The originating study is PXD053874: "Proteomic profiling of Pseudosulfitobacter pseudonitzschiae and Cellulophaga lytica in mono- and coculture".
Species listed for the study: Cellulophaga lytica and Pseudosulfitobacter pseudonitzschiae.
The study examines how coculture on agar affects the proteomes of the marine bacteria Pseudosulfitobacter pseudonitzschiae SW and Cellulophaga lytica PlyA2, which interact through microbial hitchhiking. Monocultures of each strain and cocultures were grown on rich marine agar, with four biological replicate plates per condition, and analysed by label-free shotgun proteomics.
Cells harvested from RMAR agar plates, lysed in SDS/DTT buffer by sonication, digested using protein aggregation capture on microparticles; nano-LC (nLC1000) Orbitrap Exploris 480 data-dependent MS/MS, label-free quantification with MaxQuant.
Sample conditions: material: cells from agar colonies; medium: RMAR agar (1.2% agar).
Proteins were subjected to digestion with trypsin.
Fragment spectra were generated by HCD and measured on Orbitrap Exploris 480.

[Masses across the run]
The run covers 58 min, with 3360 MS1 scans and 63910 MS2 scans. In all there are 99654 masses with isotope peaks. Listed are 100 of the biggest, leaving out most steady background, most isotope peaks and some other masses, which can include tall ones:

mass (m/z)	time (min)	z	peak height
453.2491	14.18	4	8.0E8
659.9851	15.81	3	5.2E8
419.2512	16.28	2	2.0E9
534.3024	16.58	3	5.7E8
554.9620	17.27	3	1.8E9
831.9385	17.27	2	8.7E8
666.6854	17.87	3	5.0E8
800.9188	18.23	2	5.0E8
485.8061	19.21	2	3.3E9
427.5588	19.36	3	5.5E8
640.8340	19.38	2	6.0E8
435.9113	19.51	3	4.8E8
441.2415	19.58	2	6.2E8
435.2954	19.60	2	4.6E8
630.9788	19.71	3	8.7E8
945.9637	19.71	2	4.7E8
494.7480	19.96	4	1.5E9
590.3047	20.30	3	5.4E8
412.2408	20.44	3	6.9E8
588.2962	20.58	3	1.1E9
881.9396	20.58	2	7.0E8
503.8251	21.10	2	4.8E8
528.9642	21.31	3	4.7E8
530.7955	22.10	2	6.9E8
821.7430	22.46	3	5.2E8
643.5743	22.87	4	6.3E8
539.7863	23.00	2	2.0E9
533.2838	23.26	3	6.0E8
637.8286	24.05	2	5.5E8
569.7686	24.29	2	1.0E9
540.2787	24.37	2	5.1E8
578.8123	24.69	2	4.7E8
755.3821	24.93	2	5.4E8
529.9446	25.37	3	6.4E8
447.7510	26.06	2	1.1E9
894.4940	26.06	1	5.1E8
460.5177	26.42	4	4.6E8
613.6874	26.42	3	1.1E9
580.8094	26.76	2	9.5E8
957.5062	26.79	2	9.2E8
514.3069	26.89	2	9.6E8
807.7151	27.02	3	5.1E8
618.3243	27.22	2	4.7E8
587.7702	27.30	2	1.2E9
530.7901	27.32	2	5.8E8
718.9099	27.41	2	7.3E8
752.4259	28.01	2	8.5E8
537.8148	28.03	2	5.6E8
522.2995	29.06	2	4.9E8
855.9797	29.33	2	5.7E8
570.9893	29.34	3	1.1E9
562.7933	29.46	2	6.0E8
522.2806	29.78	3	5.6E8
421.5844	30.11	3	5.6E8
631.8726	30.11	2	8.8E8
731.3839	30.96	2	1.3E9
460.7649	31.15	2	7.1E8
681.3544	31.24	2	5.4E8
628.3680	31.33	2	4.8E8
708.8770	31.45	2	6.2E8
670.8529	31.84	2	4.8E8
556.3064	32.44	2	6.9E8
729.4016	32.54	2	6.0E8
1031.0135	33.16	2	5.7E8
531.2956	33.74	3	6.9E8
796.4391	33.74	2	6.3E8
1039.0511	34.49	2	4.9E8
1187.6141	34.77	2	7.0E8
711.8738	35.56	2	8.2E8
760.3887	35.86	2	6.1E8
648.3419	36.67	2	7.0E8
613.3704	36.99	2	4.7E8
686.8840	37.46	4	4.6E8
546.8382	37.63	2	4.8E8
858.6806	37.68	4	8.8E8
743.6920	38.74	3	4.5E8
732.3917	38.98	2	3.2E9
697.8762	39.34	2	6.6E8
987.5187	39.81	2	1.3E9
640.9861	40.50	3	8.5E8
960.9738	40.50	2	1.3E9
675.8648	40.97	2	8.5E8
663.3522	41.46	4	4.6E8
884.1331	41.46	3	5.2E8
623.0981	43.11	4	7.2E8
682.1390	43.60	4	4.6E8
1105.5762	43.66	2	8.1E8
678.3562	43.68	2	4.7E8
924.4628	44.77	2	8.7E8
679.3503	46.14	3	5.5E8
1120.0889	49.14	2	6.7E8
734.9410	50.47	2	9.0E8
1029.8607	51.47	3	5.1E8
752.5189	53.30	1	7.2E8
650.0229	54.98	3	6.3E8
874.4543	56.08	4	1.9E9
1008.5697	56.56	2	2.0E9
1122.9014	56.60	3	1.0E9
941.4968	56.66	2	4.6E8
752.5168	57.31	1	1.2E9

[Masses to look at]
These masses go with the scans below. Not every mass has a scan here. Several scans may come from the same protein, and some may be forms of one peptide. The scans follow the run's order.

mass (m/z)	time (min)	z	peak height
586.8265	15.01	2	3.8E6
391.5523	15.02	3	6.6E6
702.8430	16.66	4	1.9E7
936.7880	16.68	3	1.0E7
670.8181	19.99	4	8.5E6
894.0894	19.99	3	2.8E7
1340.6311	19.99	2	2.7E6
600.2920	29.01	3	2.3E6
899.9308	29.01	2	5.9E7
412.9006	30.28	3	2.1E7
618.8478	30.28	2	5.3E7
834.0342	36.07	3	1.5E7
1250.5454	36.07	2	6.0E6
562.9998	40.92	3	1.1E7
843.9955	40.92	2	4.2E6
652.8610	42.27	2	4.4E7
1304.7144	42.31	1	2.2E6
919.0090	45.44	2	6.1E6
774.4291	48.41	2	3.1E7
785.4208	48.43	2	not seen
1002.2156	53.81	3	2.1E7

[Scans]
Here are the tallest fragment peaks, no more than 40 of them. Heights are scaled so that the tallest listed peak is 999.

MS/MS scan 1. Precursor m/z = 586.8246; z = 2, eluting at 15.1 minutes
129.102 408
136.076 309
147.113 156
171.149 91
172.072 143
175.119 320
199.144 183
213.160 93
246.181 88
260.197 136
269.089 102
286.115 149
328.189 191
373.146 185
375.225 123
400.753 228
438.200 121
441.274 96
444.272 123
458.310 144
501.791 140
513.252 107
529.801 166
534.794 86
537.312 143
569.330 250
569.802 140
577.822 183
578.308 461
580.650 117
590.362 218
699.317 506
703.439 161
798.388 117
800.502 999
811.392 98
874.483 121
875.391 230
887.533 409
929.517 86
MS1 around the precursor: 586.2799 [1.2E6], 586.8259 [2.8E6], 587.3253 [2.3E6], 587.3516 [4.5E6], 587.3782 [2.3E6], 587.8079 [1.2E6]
Peptide: NGNSPLSSIKR (99%)
Fragment ions:
b2 172.072
y1 175.119
b3-NH3 269.089
b3 286.115
b4 373.146
y7++ 400.753
y8++ 444.272
y10++ 529.801
prec-H2O++ 577.822
prec-NH3++ 578.308
y5 590.362
y6 703.439
y7 800.502
y8 887.533

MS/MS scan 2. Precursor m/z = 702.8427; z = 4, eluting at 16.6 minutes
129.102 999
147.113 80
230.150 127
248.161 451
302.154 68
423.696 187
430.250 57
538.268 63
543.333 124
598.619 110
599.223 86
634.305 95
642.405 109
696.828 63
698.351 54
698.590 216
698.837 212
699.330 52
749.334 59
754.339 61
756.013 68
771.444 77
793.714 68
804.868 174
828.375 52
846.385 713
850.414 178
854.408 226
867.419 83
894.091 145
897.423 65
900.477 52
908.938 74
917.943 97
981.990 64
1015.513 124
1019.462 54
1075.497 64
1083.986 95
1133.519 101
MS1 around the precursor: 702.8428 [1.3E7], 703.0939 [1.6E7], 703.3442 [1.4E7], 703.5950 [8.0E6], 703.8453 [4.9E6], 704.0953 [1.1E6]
Peptide: KMGLIVEEDGKTDTSETKPDAAEDTK (99%)
Fragment ions:
y1-H2O 129.102
y1 147.113
y2-H2O 230.150
y2 248.161
int(MGL) 302.154
y8++ 423.696
b4 430.250
y10++ 538.268
b5 543.333
y17+++ 598.619
y6 634.305
b6 642.405
y13++ 696.828
prec-NH3++++ 698.590
prec-NH3++++ 13C 698.837
y7 749.334
y14++ 754.339
y21+++ 756.013
b7 771.444
y22+++ 793.714
y15++ 804.868
y8-H2O 828.375
y8 846.385
y24+++ 850.414
b24+++ 854.408
b16++ 867.419
y25+++ 894.091
y17++ 897.423
b8 900.477
b17-H2O++ 908.938
b17++ 917.943
b18++ 981.990
b9 1015.513
y19++ 1019.462
y20++ 1083.986
y21++ 1133.519

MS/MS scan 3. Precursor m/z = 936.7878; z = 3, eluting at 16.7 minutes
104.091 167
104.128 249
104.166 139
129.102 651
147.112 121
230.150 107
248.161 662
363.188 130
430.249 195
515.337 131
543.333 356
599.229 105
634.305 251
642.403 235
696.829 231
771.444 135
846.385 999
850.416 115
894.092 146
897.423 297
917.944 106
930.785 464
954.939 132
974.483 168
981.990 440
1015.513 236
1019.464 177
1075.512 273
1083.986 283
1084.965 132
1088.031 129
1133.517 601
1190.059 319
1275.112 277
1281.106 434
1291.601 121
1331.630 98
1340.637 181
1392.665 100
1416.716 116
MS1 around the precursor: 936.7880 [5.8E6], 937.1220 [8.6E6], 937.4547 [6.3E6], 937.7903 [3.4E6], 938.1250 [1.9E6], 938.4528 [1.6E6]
The same neutral mass as scan 2, at another charge and at about the same time. Shared peaks include scan 2's y8, y13++, y17++, y19++, y20++, y21++, y24+++ and y25+++.
Peptide: KMGLIVEEDGKTDTSETKPDAAEDTK (99%)
Fragment ions:
y1-H2O 129.102
y1 147.112
y2-H2O 230.150
y2 248.161
y3 363.188
b4 430.249
a5 515.337
b5 543.333
int(PDAAED) 599.229
y6 634.305
b6 642.403
y13++ 696.829
b7 771.444
y8 846.385
y24+++ 850.416
y25+++ 894.092
y17++ 897.423
b17++ 917.944
prec-H2O+++ 930.785
y18++ 954.939
y9 974.483
b18++ 981.990
b9 1015.513
y19++ 1019.464
y20++ 1083.986
b20++ 1088.031
y21++ 1133.517
y22++ 1190.059
y24++ 1275.112
b24++ 1281.106
y12 1291.601
b25++ 1331.630
y25++ 1340.637
y13 1392.665
b13 1416.716

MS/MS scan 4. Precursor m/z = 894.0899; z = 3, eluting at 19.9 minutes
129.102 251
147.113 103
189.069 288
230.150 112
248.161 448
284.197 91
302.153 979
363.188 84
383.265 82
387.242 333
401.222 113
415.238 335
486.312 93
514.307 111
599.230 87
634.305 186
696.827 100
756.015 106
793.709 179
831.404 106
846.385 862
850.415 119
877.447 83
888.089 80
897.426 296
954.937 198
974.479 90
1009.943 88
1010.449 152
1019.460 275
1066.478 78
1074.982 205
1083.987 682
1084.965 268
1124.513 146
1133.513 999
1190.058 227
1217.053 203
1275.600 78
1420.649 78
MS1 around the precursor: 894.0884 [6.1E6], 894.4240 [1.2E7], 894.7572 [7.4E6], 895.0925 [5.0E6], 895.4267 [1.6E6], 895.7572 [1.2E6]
Compared with scan 3, this peptide measures about 128.09 Da lighter. The peaks in common include that scan's y13++, y17++, y18++, y19++, y20++, y21++, y22++ and y24+++. Moved by the same mass, divided by the ion's charge: that scan's b4 to 302.153 (b3 here), b5 to 415.238 (b4 here), b6 to 514.307 (b5 here), b24++ to 1217.053 (b23++ here).
Peptide: MGLIVEEDGKTDTSETKPDAAEDTK (99%)
Fragment ions:
y1-H2O 129.102
y1 147.113
b2 189.069
y2-H2O 230.150
y2 248.161
int(GLI) 284.197
b3 302.153
y3 363.188
int(GLIV) 383.265
a4 387.242
b4 415.238
a5 486.312
b5 514.307
int(PDAAED) 599.230
y6 634.305
y13++ 696.827
y22+++ 793.709
y23+++ 831.404
y8 846.385
y24+++ 850.415
prec-H2O+++ 888.089
y17++ 897.426
y18++ 954.937
y9 974.479
y19-H2O++ 1010.449
y19++ 1019.460
y20-H2O++ 1074.982
y20++ 1083.987
y21-H2O++ 1124.513
y21++ 1133.513
y22++ 1190.058
b23++ 1217.053

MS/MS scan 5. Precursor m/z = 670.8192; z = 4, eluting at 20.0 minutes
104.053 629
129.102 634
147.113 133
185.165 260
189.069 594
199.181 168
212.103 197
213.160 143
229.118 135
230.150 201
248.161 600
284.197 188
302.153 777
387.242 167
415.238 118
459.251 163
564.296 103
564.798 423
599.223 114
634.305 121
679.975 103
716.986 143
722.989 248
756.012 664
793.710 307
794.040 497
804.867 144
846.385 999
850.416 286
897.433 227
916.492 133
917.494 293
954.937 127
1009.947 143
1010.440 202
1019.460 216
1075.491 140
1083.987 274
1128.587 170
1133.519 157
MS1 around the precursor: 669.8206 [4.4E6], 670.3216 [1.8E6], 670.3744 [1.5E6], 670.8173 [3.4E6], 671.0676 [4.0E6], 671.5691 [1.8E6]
Same neutral mass as scan 4, at another charge and at about the same time. Recurring here: scan 4's y8, y17++, y18++, y19++, y20++, y21++, y22+++ and y24+++.
Peptide: MGLIVEEDGKTDTSETKPDAAEDTK (99%)
Fragment ions:
immonium M 104.053
y1-H2O 129.102
y1 147.113
int(IV-CO) 185.165
b2 189.069
int(IV) 213.160
int(VE) 229.118
y2-H2O 230.150
y2 248.161
int(GLI) 284.197
b3 302.153
a4 387.242
b4 415.238
y6 634.305
y19+++ 679.975
y20+++ 722.989
y21+++ 756.012
y22+++ 793.710
y22+++ 13C 794.040
y15++ 804.867
y8 846.385
y24+++ 850.416
y17++ 897.433
y18++ 954.937
y19++ 1019.460
y20++ 1083.987
y21++ 1133.519

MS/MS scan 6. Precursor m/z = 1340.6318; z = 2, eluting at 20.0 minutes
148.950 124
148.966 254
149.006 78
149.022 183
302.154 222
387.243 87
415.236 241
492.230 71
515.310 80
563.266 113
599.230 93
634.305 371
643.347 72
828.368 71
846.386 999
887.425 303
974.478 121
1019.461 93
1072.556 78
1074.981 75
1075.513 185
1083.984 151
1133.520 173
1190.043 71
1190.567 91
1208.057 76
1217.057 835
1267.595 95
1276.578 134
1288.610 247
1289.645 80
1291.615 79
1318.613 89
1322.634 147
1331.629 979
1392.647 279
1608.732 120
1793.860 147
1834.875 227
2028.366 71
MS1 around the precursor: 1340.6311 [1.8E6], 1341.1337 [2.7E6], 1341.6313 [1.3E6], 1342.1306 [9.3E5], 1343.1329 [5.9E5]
The same neutral mass as scan 4, in a different charge state and at about the same time. Recurring here: that scan's b23++, y6, y8, y9, y19++, y20++, y21++ and y22++.
Peptide: MGLIVEEDGKTDTSETKPDAAEDTK (99%)
Fragment ions:
b3 302.154
a4 387.243
b4 415.236
y4 492.230
y5 563.266
int(PDAAED) 599.230
y6 634.305
b6 643.347
y8-H2O 828.368
y8 846.386
b8 887.425
y9 974.478
y19++ 1019.461
b10 1072.556
y20-H2O++ 1074.981
y10 1075.513
y20++ 1083.984
y21++ 1133.520
y22++ 1190.043
b23-H2O++ 1208.057
b23++ 1217.057
b24++ 1267.595
b12 1288.610
y12 1291.615
prec-H2O++ 1331.629
y13 1392.647
y15 1608.732
y17 1793.860
b17 1834.875

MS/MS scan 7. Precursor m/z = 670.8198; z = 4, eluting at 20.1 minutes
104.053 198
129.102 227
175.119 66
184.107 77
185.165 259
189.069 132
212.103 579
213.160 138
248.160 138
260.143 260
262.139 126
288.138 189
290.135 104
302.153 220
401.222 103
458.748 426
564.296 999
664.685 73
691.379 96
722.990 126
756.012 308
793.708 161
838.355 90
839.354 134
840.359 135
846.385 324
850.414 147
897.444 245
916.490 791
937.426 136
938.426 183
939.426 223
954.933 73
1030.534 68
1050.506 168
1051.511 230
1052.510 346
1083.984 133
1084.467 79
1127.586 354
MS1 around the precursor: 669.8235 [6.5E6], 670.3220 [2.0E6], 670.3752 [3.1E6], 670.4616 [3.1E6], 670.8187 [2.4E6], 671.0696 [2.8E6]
Same neutral mass as scan 6, in a different charge state and at about the same time. The peaks in common include that scan's b3, y8 and y20++.
Peptide: MGLIVEEDGKTDTSETKPDAAEDTK (90%)
Fragment ions:
immonium M 104.053
y1-H2O 129.102
b2 189.069
y2 248.160
b3 302.153
y20+++ 722.990
y21+++ 756.012
y22+++ 793.708
y8 846.385
y24+++ 850.414
y18++ 954.933
y20++ 1083.984
Likely interfering peptide: IVPNPQYVANPK (2+, m/z 670.37): b2 213.160, y6 691.379, y8 916.490, y9 1030.534, y10 1127.586

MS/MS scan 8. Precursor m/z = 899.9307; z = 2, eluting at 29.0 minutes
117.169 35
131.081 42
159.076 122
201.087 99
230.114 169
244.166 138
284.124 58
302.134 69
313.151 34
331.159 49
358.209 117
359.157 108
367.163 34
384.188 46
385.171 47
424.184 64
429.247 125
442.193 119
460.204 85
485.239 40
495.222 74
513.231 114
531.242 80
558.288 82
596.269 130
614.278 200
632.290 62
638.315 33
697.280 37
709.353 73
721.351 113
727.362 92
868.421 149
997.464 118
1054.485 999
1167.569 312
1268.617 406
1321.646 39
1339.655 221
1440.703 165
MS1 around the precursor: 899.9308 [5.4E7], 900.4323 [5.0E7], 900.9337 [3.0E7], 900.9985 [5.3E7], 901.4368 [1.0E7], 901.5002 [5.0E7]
Peptide: SAAETATIGEFYEANPK (99%)
Fragment ions:
a2 131.081
b2 159.076
int(AE) 201.087
b3 230.114
y2 244.166
int(AET-H2O) 284.124
int(AET) 302.134
a4 331.159
y3 358.209
b4 359.157
y4 429.247
b5-H2O 442.193
b5 460.204
b6-H2O 513.231
b6 531.242
y5 558.288
b7-H2O 614.278
b7 632.290
y6 721.351
b8-H2O 727.362
y7 868.421
y8 997.464
y9 1054.485
y10 1167.569
y11 1268.617
y12-H2O 1321.646
y12 1339.655
y13 1440.703

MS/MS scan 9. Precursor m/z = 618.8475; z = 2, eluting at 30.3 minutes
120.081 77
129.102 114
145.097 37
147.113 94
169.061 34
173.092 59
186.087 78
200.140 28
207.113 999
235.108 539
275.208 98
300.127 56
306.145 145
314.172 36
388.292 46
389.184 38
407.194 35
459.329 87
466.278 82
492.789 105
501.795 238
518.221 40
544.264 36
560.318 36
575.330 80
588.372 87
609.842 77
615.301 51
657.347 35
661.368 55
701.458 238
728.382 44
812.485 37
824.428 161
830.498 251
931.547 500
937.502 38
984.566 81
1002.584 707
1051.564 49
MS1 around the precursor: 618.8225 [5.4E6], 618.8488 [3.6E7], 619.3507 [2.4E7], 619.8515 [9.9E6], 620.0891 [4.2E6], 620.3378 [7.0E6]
Peptide: SFATELEALKK (99%)
Fragment ions:
immonium F 120.081
y1-H2O 129.102
int(AT-CO) 145.097
y1 147.113
int(AT) 173.092
a2 207.113
b2 235.108
y2 275.208
b3 306.145
int(LEA) 314.172
y3 388.292
b4-H2O 389.184
b4 407.194
y4 459.329
y8++ 466.278
y9-H2O++ 492.789
y9++ 501.795
b5-H2O 518.221
y10++ 575.330
y5 588.372
prec-H2O++ 609.842
y6 701.458
y7-H2O 812.485
y7 830.498
y8 931.547
y9-H2O 984.566
y9 1002.584
Likely interfering peptide: GQNIYTWNIK (2+, m/z 618.82): b2 186.087, y4 560.318, y5 661.368, y6 824.428, y8 1051.564

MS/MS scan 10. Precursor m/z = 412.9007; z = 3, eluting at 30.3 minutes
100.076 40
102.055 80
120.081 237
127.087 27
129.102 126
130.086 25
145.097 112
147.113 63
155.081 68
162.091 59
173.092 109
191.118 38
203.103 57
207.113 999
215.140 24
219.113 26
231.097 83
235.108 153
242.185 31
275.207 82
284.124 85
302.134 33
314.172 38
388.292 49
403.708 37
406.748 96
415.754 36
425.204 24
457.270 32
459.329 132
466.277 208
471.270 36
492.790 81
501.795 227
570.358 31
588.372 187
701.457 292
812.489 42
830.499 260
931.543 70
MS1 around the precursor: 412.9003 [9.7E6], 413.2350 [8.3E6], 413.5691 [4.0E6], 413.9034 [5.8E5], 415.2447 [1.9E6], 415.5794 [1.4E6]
The same neutral mass as scan 9, in a different charge state and at about the same time. Recurring here: that scan's y3, y4, y5, y6, y7, y8, y8++ and y9++.
Peptide: SFATELEALKK (99%)
Fragment ions:
immonium E 102.055
immonium F 120.081
y1-H2O 129.102
y1-NH3 130.086
int(AT-CO) 145.097
y1 147.113
int(AT-H2O) 155.081
int(AT) 173.092
int(FA-CO) 191.118
int(TE-CO) 203.103
a2 207.113
int(FA) 219.113
int(TE) 231.097
b2 235.108
int(LK) 242.185
y2 275.207
int(ATE-H2O) 284.124
int(ATE) 302.134
int(LEA) 314.172
y3 388.292
y7-H2O++ 406.748
y7++ 415.754
y8-H2O++ 457.270
y4 459.329
y8++ 466.277
y9-H2O++ 492.790
y9++ 501.795
y5-H2O 570.358
y5 588.372
y6 701.457
y7-H2O 812.489
y7 830.499
y8 931.543

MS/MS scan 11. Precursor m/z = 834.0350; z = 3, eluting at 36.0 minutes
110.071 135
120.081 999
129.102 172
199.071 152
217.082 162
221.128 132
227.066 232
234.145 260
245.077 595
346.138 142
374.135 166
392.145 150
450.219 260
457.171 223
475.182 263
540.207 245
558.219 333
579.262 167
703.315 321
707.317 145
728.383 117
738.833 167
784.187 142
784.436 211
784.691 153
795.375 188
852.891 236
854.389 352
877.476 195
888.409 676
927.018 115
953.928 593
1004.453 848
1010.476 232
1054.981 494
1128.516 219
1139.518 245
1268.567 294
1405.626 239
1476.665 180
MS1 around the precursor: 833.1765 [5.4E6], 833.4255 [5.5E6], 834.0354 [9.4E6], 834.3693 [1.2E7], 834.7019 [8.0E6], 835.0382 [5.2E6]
Peptide: EDFTTMADIAHEEGVFQESESK (99%)
Fragment ions:
immonium H 110.071
immonium F 120.081
y1-H2O 129.102
a2 217.082
b2-H2O 227.066
y2 234.145
b2 245.077
b3-H2O 374.135
b3 392.145
y4 450.219
b4-H2O 475.182
y5 579.262
y12++ 703.315
y6 707.317
y13++ 738.833
y14++ 795.375
y15++ 852.891
y7 854.389
y16++ 888.409
y17++ 953.928
y18++ 1004.453
y9 1010.476
y19++ 1054.981
y20++ 1128.516
y10 1139.518
y11 1268.567
y12 1405.626
y13 1476.665

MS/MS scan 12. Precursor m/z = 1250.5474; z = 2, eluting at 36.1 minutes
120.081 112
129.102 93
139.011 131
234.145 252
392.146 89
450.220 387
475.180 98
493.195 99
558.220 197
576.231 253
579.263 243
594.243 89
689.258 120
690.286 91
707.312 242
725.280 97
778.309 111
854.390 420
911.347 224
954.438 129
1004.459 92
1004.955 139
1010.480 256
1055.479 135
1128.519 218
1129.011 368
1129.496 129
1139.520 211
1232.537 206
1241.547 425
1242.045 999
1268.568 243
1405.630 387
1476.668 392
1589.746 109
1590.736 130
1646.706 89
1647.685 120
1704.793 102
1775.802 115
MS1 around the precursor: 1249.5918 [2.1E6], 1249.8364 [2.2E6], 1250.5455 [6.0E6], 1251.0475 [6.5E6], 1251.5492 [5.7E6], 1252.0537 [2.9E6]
The same neutral mass as scan 11, in a different charge state and at about the same time. The peaks in common include scan 11's y7, y9, y10, y11, y12, y13, y18++ and y20++.
Peptide: EDFTTMADIAHEEGVFQESESK (99%)
Fragment ions:
immonium F 120.081
y1-H2O 129.102
y2 234.145
b3 392.146
y4 450.220
b4-H2O 475.180
b4 493.195
b5-H2O 576.231
y5 579.263
b5 594.243
y6-NH3 690.286
y6 707.312
b6 725.280
b7-H2O 778.309
y7 854.390
b8 911.347
y18++ 1004.459
y18++ 13C 1004.955
y9 1010.480
y20++ 1128.519
y20++ 13C 1129.011
y10 1139.520
b11 1232.537
prec-H2O++ 1241.547
prec-NH3++ 1242.045
y11 1268.568
y12 1405.630
y13 1476.668
y14 1589.746
y14 13C 1590.736
b15 1646.706
y15 1704.793
y16 1775.802

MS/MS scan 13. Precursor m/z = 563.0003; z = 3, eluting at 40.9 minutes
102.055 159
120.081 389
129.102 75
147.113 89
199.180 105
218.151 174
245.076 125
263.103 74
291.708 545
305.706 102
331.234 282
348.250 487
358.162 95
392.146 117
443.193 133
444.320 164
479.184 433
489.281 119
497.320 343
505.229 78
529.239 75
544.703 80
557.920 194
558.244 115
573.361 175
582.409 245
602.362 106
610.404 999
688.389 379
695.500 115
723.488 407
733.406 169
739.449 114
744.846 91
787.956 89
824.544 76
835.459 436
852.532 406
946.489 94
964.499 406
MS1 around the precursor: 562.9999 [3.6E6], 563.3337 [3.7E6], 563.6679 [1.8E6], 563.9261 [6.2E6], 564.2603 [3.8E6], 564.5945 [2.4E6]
Peptide: IIRNLLEFDEILAK (99%)
Fragment ions:
immonium E 102.055
immonium F 120.081
y1-H2O 129.102
y1 147.113
a2 199.180
y2 218.151
int(DE) 245.076
int(FD) 263.103
b5++ 305.706
y3 331.234
int(DEI) 358.162
int(EFD) 392.146
y4 444.320
b4 497.320
int(LEFD) 505.229
y5 573.361
a5 582.409
b5 610.404
y6 688.389
b6 723.488
y7 835.459
b7 852.532
y8-H2O 946.489
y8 964.499

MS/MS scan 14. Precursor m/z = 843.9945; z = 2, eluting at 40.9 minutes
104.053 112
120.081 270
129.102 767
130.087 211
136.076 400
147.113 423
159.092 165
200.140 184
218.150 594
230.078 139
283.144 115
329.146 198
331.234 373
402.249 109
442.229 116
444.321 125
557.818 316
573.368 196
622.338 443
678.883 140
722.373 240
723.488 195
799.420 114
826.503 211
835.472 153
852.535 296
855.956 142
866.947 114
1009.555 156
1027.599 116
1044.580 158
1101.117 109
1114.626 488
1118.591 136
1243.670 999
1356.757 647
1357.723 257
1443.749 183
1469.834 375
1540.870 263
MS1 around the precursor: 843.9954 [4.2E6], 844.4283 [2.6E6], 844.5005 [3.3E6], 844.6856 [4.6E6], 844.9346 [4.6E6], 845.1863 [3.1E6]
Same neutral mass as scan 13, at another charge and at about the same time. The peaks in common include scan 13's b6, b7, y1, y2, y3, y4 and y5.
Peptide: IIRNLLEFDEILAK (99%)
Fragment ions:
immonium F 120.081
y1-H2O 129.102
y1-NH3 130.087
y1 147.113
y2-H2O 200.140
y2 218.150
y3 331.234
y4 444.321
b9++ 557.818
y5 573.368
b10++ 622.338
b11++ 678.883
b6 723.488
b7 852.535
b9 1114.626
b10 1243.670
b11 1356.757
b12 1469.834
b13 1540.870

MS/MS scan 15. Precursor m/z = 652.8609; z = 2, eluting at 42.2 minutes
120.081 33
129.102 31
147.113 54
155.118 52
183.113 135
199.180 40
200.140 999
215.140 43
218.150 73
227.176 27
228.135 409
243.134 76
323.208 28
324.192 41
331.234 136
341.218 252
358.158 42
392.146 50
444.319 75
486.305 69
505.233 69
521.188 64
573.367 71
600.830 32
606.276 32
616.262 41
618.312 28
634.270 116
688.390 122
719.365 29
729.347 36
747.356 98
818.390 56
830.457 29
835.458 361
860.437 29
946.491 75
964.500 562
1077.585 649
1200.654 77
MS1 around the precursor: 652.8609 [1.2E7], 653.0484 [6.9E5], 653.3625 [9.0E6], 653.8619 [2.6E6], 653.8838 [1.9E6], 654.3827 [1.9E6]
Against scan 14, this peptide measures about 382.27 Da lighter. Recurring here: scan 14's y1, y2, y3, y4 and y5. Moved by the same mass: scan 14's b6 to 341.218 (b3 here).
Peptide: NLLEFDEILAK (99%)
Fragment ions:
immonium F 120.081
y1-H2O 129.102
y1 147.113
int(LL-CO) 199.180
a2 200.140
int(LE-CO) 215.140
y2 218.150
int(LL) 227.176
b2 228.135
int(LE) 243.134
b3-H2O 323.208
b3-NH3 324.192
y3 331.234
b3 341.218
int(EFD) 392.146
y4 444.319
int(LEFD) 505.233
int(EFDE) 521.188
y5 573.367
y6 688.390
y7 835.458
y8-H2O 946.491
y8 964.500
y9 1077.585

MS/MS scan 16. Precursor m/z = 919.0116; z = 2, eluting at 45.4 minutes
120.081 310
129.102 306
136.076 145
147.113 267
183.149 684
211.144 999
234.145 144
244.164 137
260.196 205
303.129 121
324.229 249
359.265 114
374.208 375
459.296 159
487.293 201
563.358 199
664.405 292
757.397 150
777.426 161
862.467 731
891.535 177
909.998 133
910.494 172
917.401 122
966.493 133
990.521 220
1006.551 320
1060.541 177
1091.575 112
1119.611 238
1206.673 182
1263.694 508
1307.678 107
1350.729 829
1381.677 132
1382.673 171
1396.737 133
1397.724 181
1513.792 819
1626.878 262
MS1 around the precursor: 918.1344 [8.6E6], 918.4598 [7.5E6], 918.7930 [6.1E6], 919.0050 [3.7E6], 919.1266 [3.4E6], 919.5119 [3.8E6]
Peptide: IPIYSGSLDNITGFVLK (99%)
Fragment ions:
immonium F 120.081
y1-H2O 129.102
immonium Y 136.076
y1 147.113
a2 183.149
b2 211.144
y2 260.196
b3 324.229
y3 359.265
int(PIY) 374.208
a4 459.296
b4 487.293
y5 563.358
y6 664.405
y14++ 757.397
y16++ 862.467
y8 891.535
prec-H2O++ 909.998
prec-NH3++ 910.494
y9 1006.551
b10 1060.541
y11 1206.673
y12 1263.694
y13 1350.729
y14 1513.792
y15 1626.878

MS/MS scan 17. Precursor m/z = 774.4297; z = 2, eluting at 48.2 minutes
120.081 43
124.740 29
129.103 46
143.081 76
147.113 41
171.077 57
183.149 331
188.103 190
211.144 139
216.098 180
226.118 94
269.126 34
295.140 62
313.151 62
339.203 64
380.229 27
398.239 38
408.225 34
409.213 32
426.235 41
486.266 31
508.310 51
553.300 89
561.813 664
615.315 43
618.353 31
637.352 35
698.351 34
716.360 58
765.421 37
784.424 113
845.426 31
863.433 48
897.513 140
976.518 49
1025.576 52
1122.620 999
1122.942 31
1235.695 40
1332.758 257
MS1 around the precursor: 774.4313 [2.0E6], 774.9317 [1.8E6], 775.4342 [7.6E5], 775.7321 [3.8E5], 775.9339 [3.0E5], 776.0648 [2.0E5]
Peptide: NTPIPQLFETFIK (99%)
Fragment ions:
immonium F 120.081
y1-H2O 129.103
y1 147.113
int(PI-CO) 183.149
a2 188.103
int(PI) 211.144
b2 216.098
int(PQ) 226.118
b3-H2O 295.140
b3 313.151
int(IPQ) 339.203
a4 398.239
b4-H2O 408.225
b4 426.235
y4 508.310
y9-NH3++ 553.300
y9++ 561.813
int(PQLFE) 615.315
y10++ 618.353
y5 637.352
int(PQLFET) 716.360
prec-H2O++ 765.421
y6 784.424
y7 897.513
y8 1025.576
y9 1122.620
y10 1235.695
y11 1332.758

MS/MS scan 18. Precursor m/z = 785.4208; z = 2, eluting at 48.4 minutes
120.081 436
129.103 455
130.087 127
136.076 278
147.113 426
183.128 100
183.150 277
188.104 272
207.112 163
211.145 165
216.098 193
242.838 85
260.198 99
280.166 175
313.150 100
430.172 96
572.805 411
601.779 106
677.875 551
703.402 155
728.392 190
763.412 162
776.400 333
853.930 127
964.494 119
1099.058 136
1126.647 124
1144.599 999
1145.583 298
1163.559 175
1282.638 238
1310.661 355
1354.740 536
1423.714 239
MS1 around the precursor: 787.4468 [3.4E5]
Relative to scan 17, the neutral mass is about 21.98 Da heavier. The peaks in common include scan 17's b2, b3 and y1. Moved by the same mass, divided by the ion's charge: scan 17's y9 to 1144.599, y9++ to 572.805, y11 to 1354.740.
Peptide: NTPIPQLFETFIK with a sodium ion in place of a proton (+21.982 Da) (unlocalised) (90%)
Fragment ions:
immonium F 120.081
y1-H2O 129.103
y1-NH3 130.087
y1 147.113
int(PI-CO) 183.150
a2 188.104
int(PI) 211.145
b2 216.098
y2 260.198
b3 313.150
y9++ 572.805
y11++ 677.875
y12++ 728.392
prec-H2O++ 776.400
y9 1144.599
b10-H2O 1145.583
b10 1163.559
a11 1282.638
b11 1310.661
y11 1354.740
b12 1423.714

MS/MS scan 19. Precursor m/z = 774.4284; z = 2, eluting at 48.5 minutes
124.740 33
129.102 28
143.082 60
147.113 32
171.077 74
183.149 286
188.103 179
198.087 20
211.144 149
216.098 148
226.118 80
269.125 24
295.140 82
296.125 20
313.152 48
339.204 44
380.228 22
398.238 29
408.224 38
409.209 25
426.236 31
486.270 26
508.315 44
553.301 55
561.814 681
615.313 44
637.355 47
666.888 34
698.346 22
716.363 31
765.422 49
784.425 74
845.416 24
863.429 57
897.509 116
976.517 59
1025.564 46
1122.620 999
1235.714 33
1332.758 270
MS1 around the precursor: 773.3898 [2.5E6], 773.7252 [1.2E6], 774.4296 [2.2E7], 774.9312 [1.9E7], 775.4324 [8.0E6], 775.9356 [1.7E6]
The same precursor as scan 17 and at about the same time. Shared peaks include that scan's y5, y6, y7, y8, y9, y9++, y10 and y11.
Peptide: NTPIPQLFETFIK (99%)
Fragment ions:
y1-H2O 129.102
y1 147.113
int(PI-CO) 183.149
a2 188.103
b2-H2O 198.087
int(PI) 211.144
b2 216.098
int(PQ) 226.118
b3-H2O 295.140
b3-NH3 296.125
b3 313.152
int(IPQ) 339.204
a4 398.238
b4-H2O 408.224
b4-NH3 409.209
b4 426.236
int(PQLF) 486.270
y4 508.315
y9-NH3++ 553.301
y9++ 561.814
int(PQLFE) 615.313
y5 637.355
y11++ 666.888
int(PQLFET) 716.363
prec-H2O++ 765.422
y6 784.425
y7 897.509
y8 1025.564
y9 1122.620
y10 1235.714
y11 1332.758

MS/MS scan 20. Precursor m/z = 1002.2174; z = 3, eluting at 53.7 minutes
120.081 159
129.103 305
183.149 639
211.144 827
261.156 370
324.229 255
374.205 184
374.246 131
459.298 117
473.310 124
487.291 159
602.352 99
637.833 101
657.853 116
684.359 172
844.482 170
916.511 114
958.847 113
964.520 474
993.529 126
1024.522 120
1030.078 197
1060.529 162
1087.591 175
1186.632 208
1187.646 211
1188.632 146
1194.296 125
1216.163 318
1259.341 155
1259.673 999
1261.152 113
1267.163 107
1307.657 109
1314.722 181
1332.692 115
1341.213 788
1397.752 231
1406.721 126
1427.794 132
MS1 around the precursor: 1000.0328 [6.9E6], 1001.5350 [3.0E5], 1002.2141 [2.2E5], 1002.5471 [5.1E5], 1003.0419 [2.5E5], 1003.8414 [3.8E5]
Compared with scan 16, this peptide measures about 1167.62 Da heavier. Shared peaks include that scan's b2, b3, b4 and b10. Moved by the same mass, divided by the ion's charge: scan 16's y1 to 1314.722 (y11 here), y2 to 1427.794 (y12 here), y14++ to 1341.213 (y24++ here).
Peptide: IPIYSGSLDNITGFVLKDNILEEVINK (99%)
Fragment ions:
immonium F 120.081
y1-H2O 129.103
a2 183.149
b2 211.144
y2 261.156
b3 324.229
int(PIY) 374.205
y3 374.246
a4 459.298
y4 473.310
b4 487.291
y5 602.352
y7 844.482
y16++ 916.511
y26+++ 964.520
y18++ 1030.078
b10 1060.529
y19++ 1087.591
y10 1186.632
y21++ 1187.646
y22++ 1216.163
y23++ 1259.673
y11 1314.722
y24-NH3++ 1332.692
y24++ 1341.213
y25++ 1397.752
y12 1427.794

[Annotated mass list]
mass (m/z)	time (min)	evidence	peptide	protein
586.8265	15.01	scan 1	NGNSPLSSIKR	CBS domain containing protein (F0R9Q7)
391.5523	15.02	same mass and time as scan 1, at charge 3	NGNSPLSSIKR	CBS domain containing protein (F0R9Q7)
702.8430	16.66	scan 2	KMGLIVEEDGKTDTSETKPDAAEDTK	CBS domain containing protein (F0R9Q7)
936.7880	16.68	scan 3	KMGLIVEEDGKTDTSETKPDAAEDTK	CBS domain containing protein (F0R9Q7)
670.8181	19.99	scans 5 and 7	MGLIVEEDGKTDTSETKPDAAEDTK	CBS domain containing protein (F0R9Q7)
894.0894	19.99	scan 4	MGLIVEEDGKTDTSETKPDAAEDTK	CBS domain containing protein (F0R9Q7)
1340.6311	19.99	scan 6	MGLIVEEDGKTDTSETKPDAAEDTK	CBS domain containing protein (F0R9Q7)
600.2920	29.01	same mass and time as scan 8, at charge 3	SAAETATIGEFYEANPK	CBS domain containing protein (F0R9Q7)
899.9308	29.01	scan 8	SAAETATIGEFYEANPK	CBS domain containing protein (F0R9Q7)
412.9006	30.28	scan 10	SFATELEALKK	CBS domain containing protein (F0R9Q7)
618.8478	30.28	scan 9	SFATELEALKK	CBS domain containing protein (F0R9Q7)
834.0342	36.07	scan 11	EDFTTMADIAHEEGVFQESESK	CBS domain containing protein (F0R9Q7)
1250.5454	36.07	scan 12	EDFTTMADIAHEEGVFQESESK	CBS domain containing protein (F0R9Q7)
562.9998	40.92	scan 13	IIRNLLEFDEILAK	CBS domain containing protein (F0R9Q7)
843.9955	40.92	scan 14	IIRNLLEFDEILAK	CBS domain containing protein (F0R9Q7)
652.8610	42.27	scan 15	NLLEFDEILAK	CBS domain containing protein (F0R9Q7)
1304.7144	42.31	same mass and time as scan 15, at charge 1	NLLEFDEILAK	CBS domain containing protein (F0R9Q7)
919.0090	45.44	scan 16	IPIYSGSLDNITGFVLK	CBS domain containing protein (F0R9Q7)
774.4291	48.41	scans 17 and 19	NTPIPQLFETFIK	CBS domain containing protein (F0R9Q7)
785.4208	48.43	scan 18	NTPIPQLFETFIK and a sodium ion in place of a proton (+21.982 Da), position not fixed by the fragments	CBS domain containing protein (F0R9Q7)
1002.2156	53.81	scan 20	IPIYSGSLDNITGFVLKDNILEEVINK	CBS domain containing protein (F0R9Q7)

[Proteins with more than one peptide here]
- Scans 1, 2, 3, 4, 5, 6, 7, 8, 9, 10, 11, 12, 13, 14, 15, 16, 17, 18, 19 and 20: 11 peptides of CBS domain containing protein (Celly_1565, F0R9Q7). These scans cover residues 42-52, 180-215, 226-242, 248-285, 293-305 and 362-387 of its 387 residues.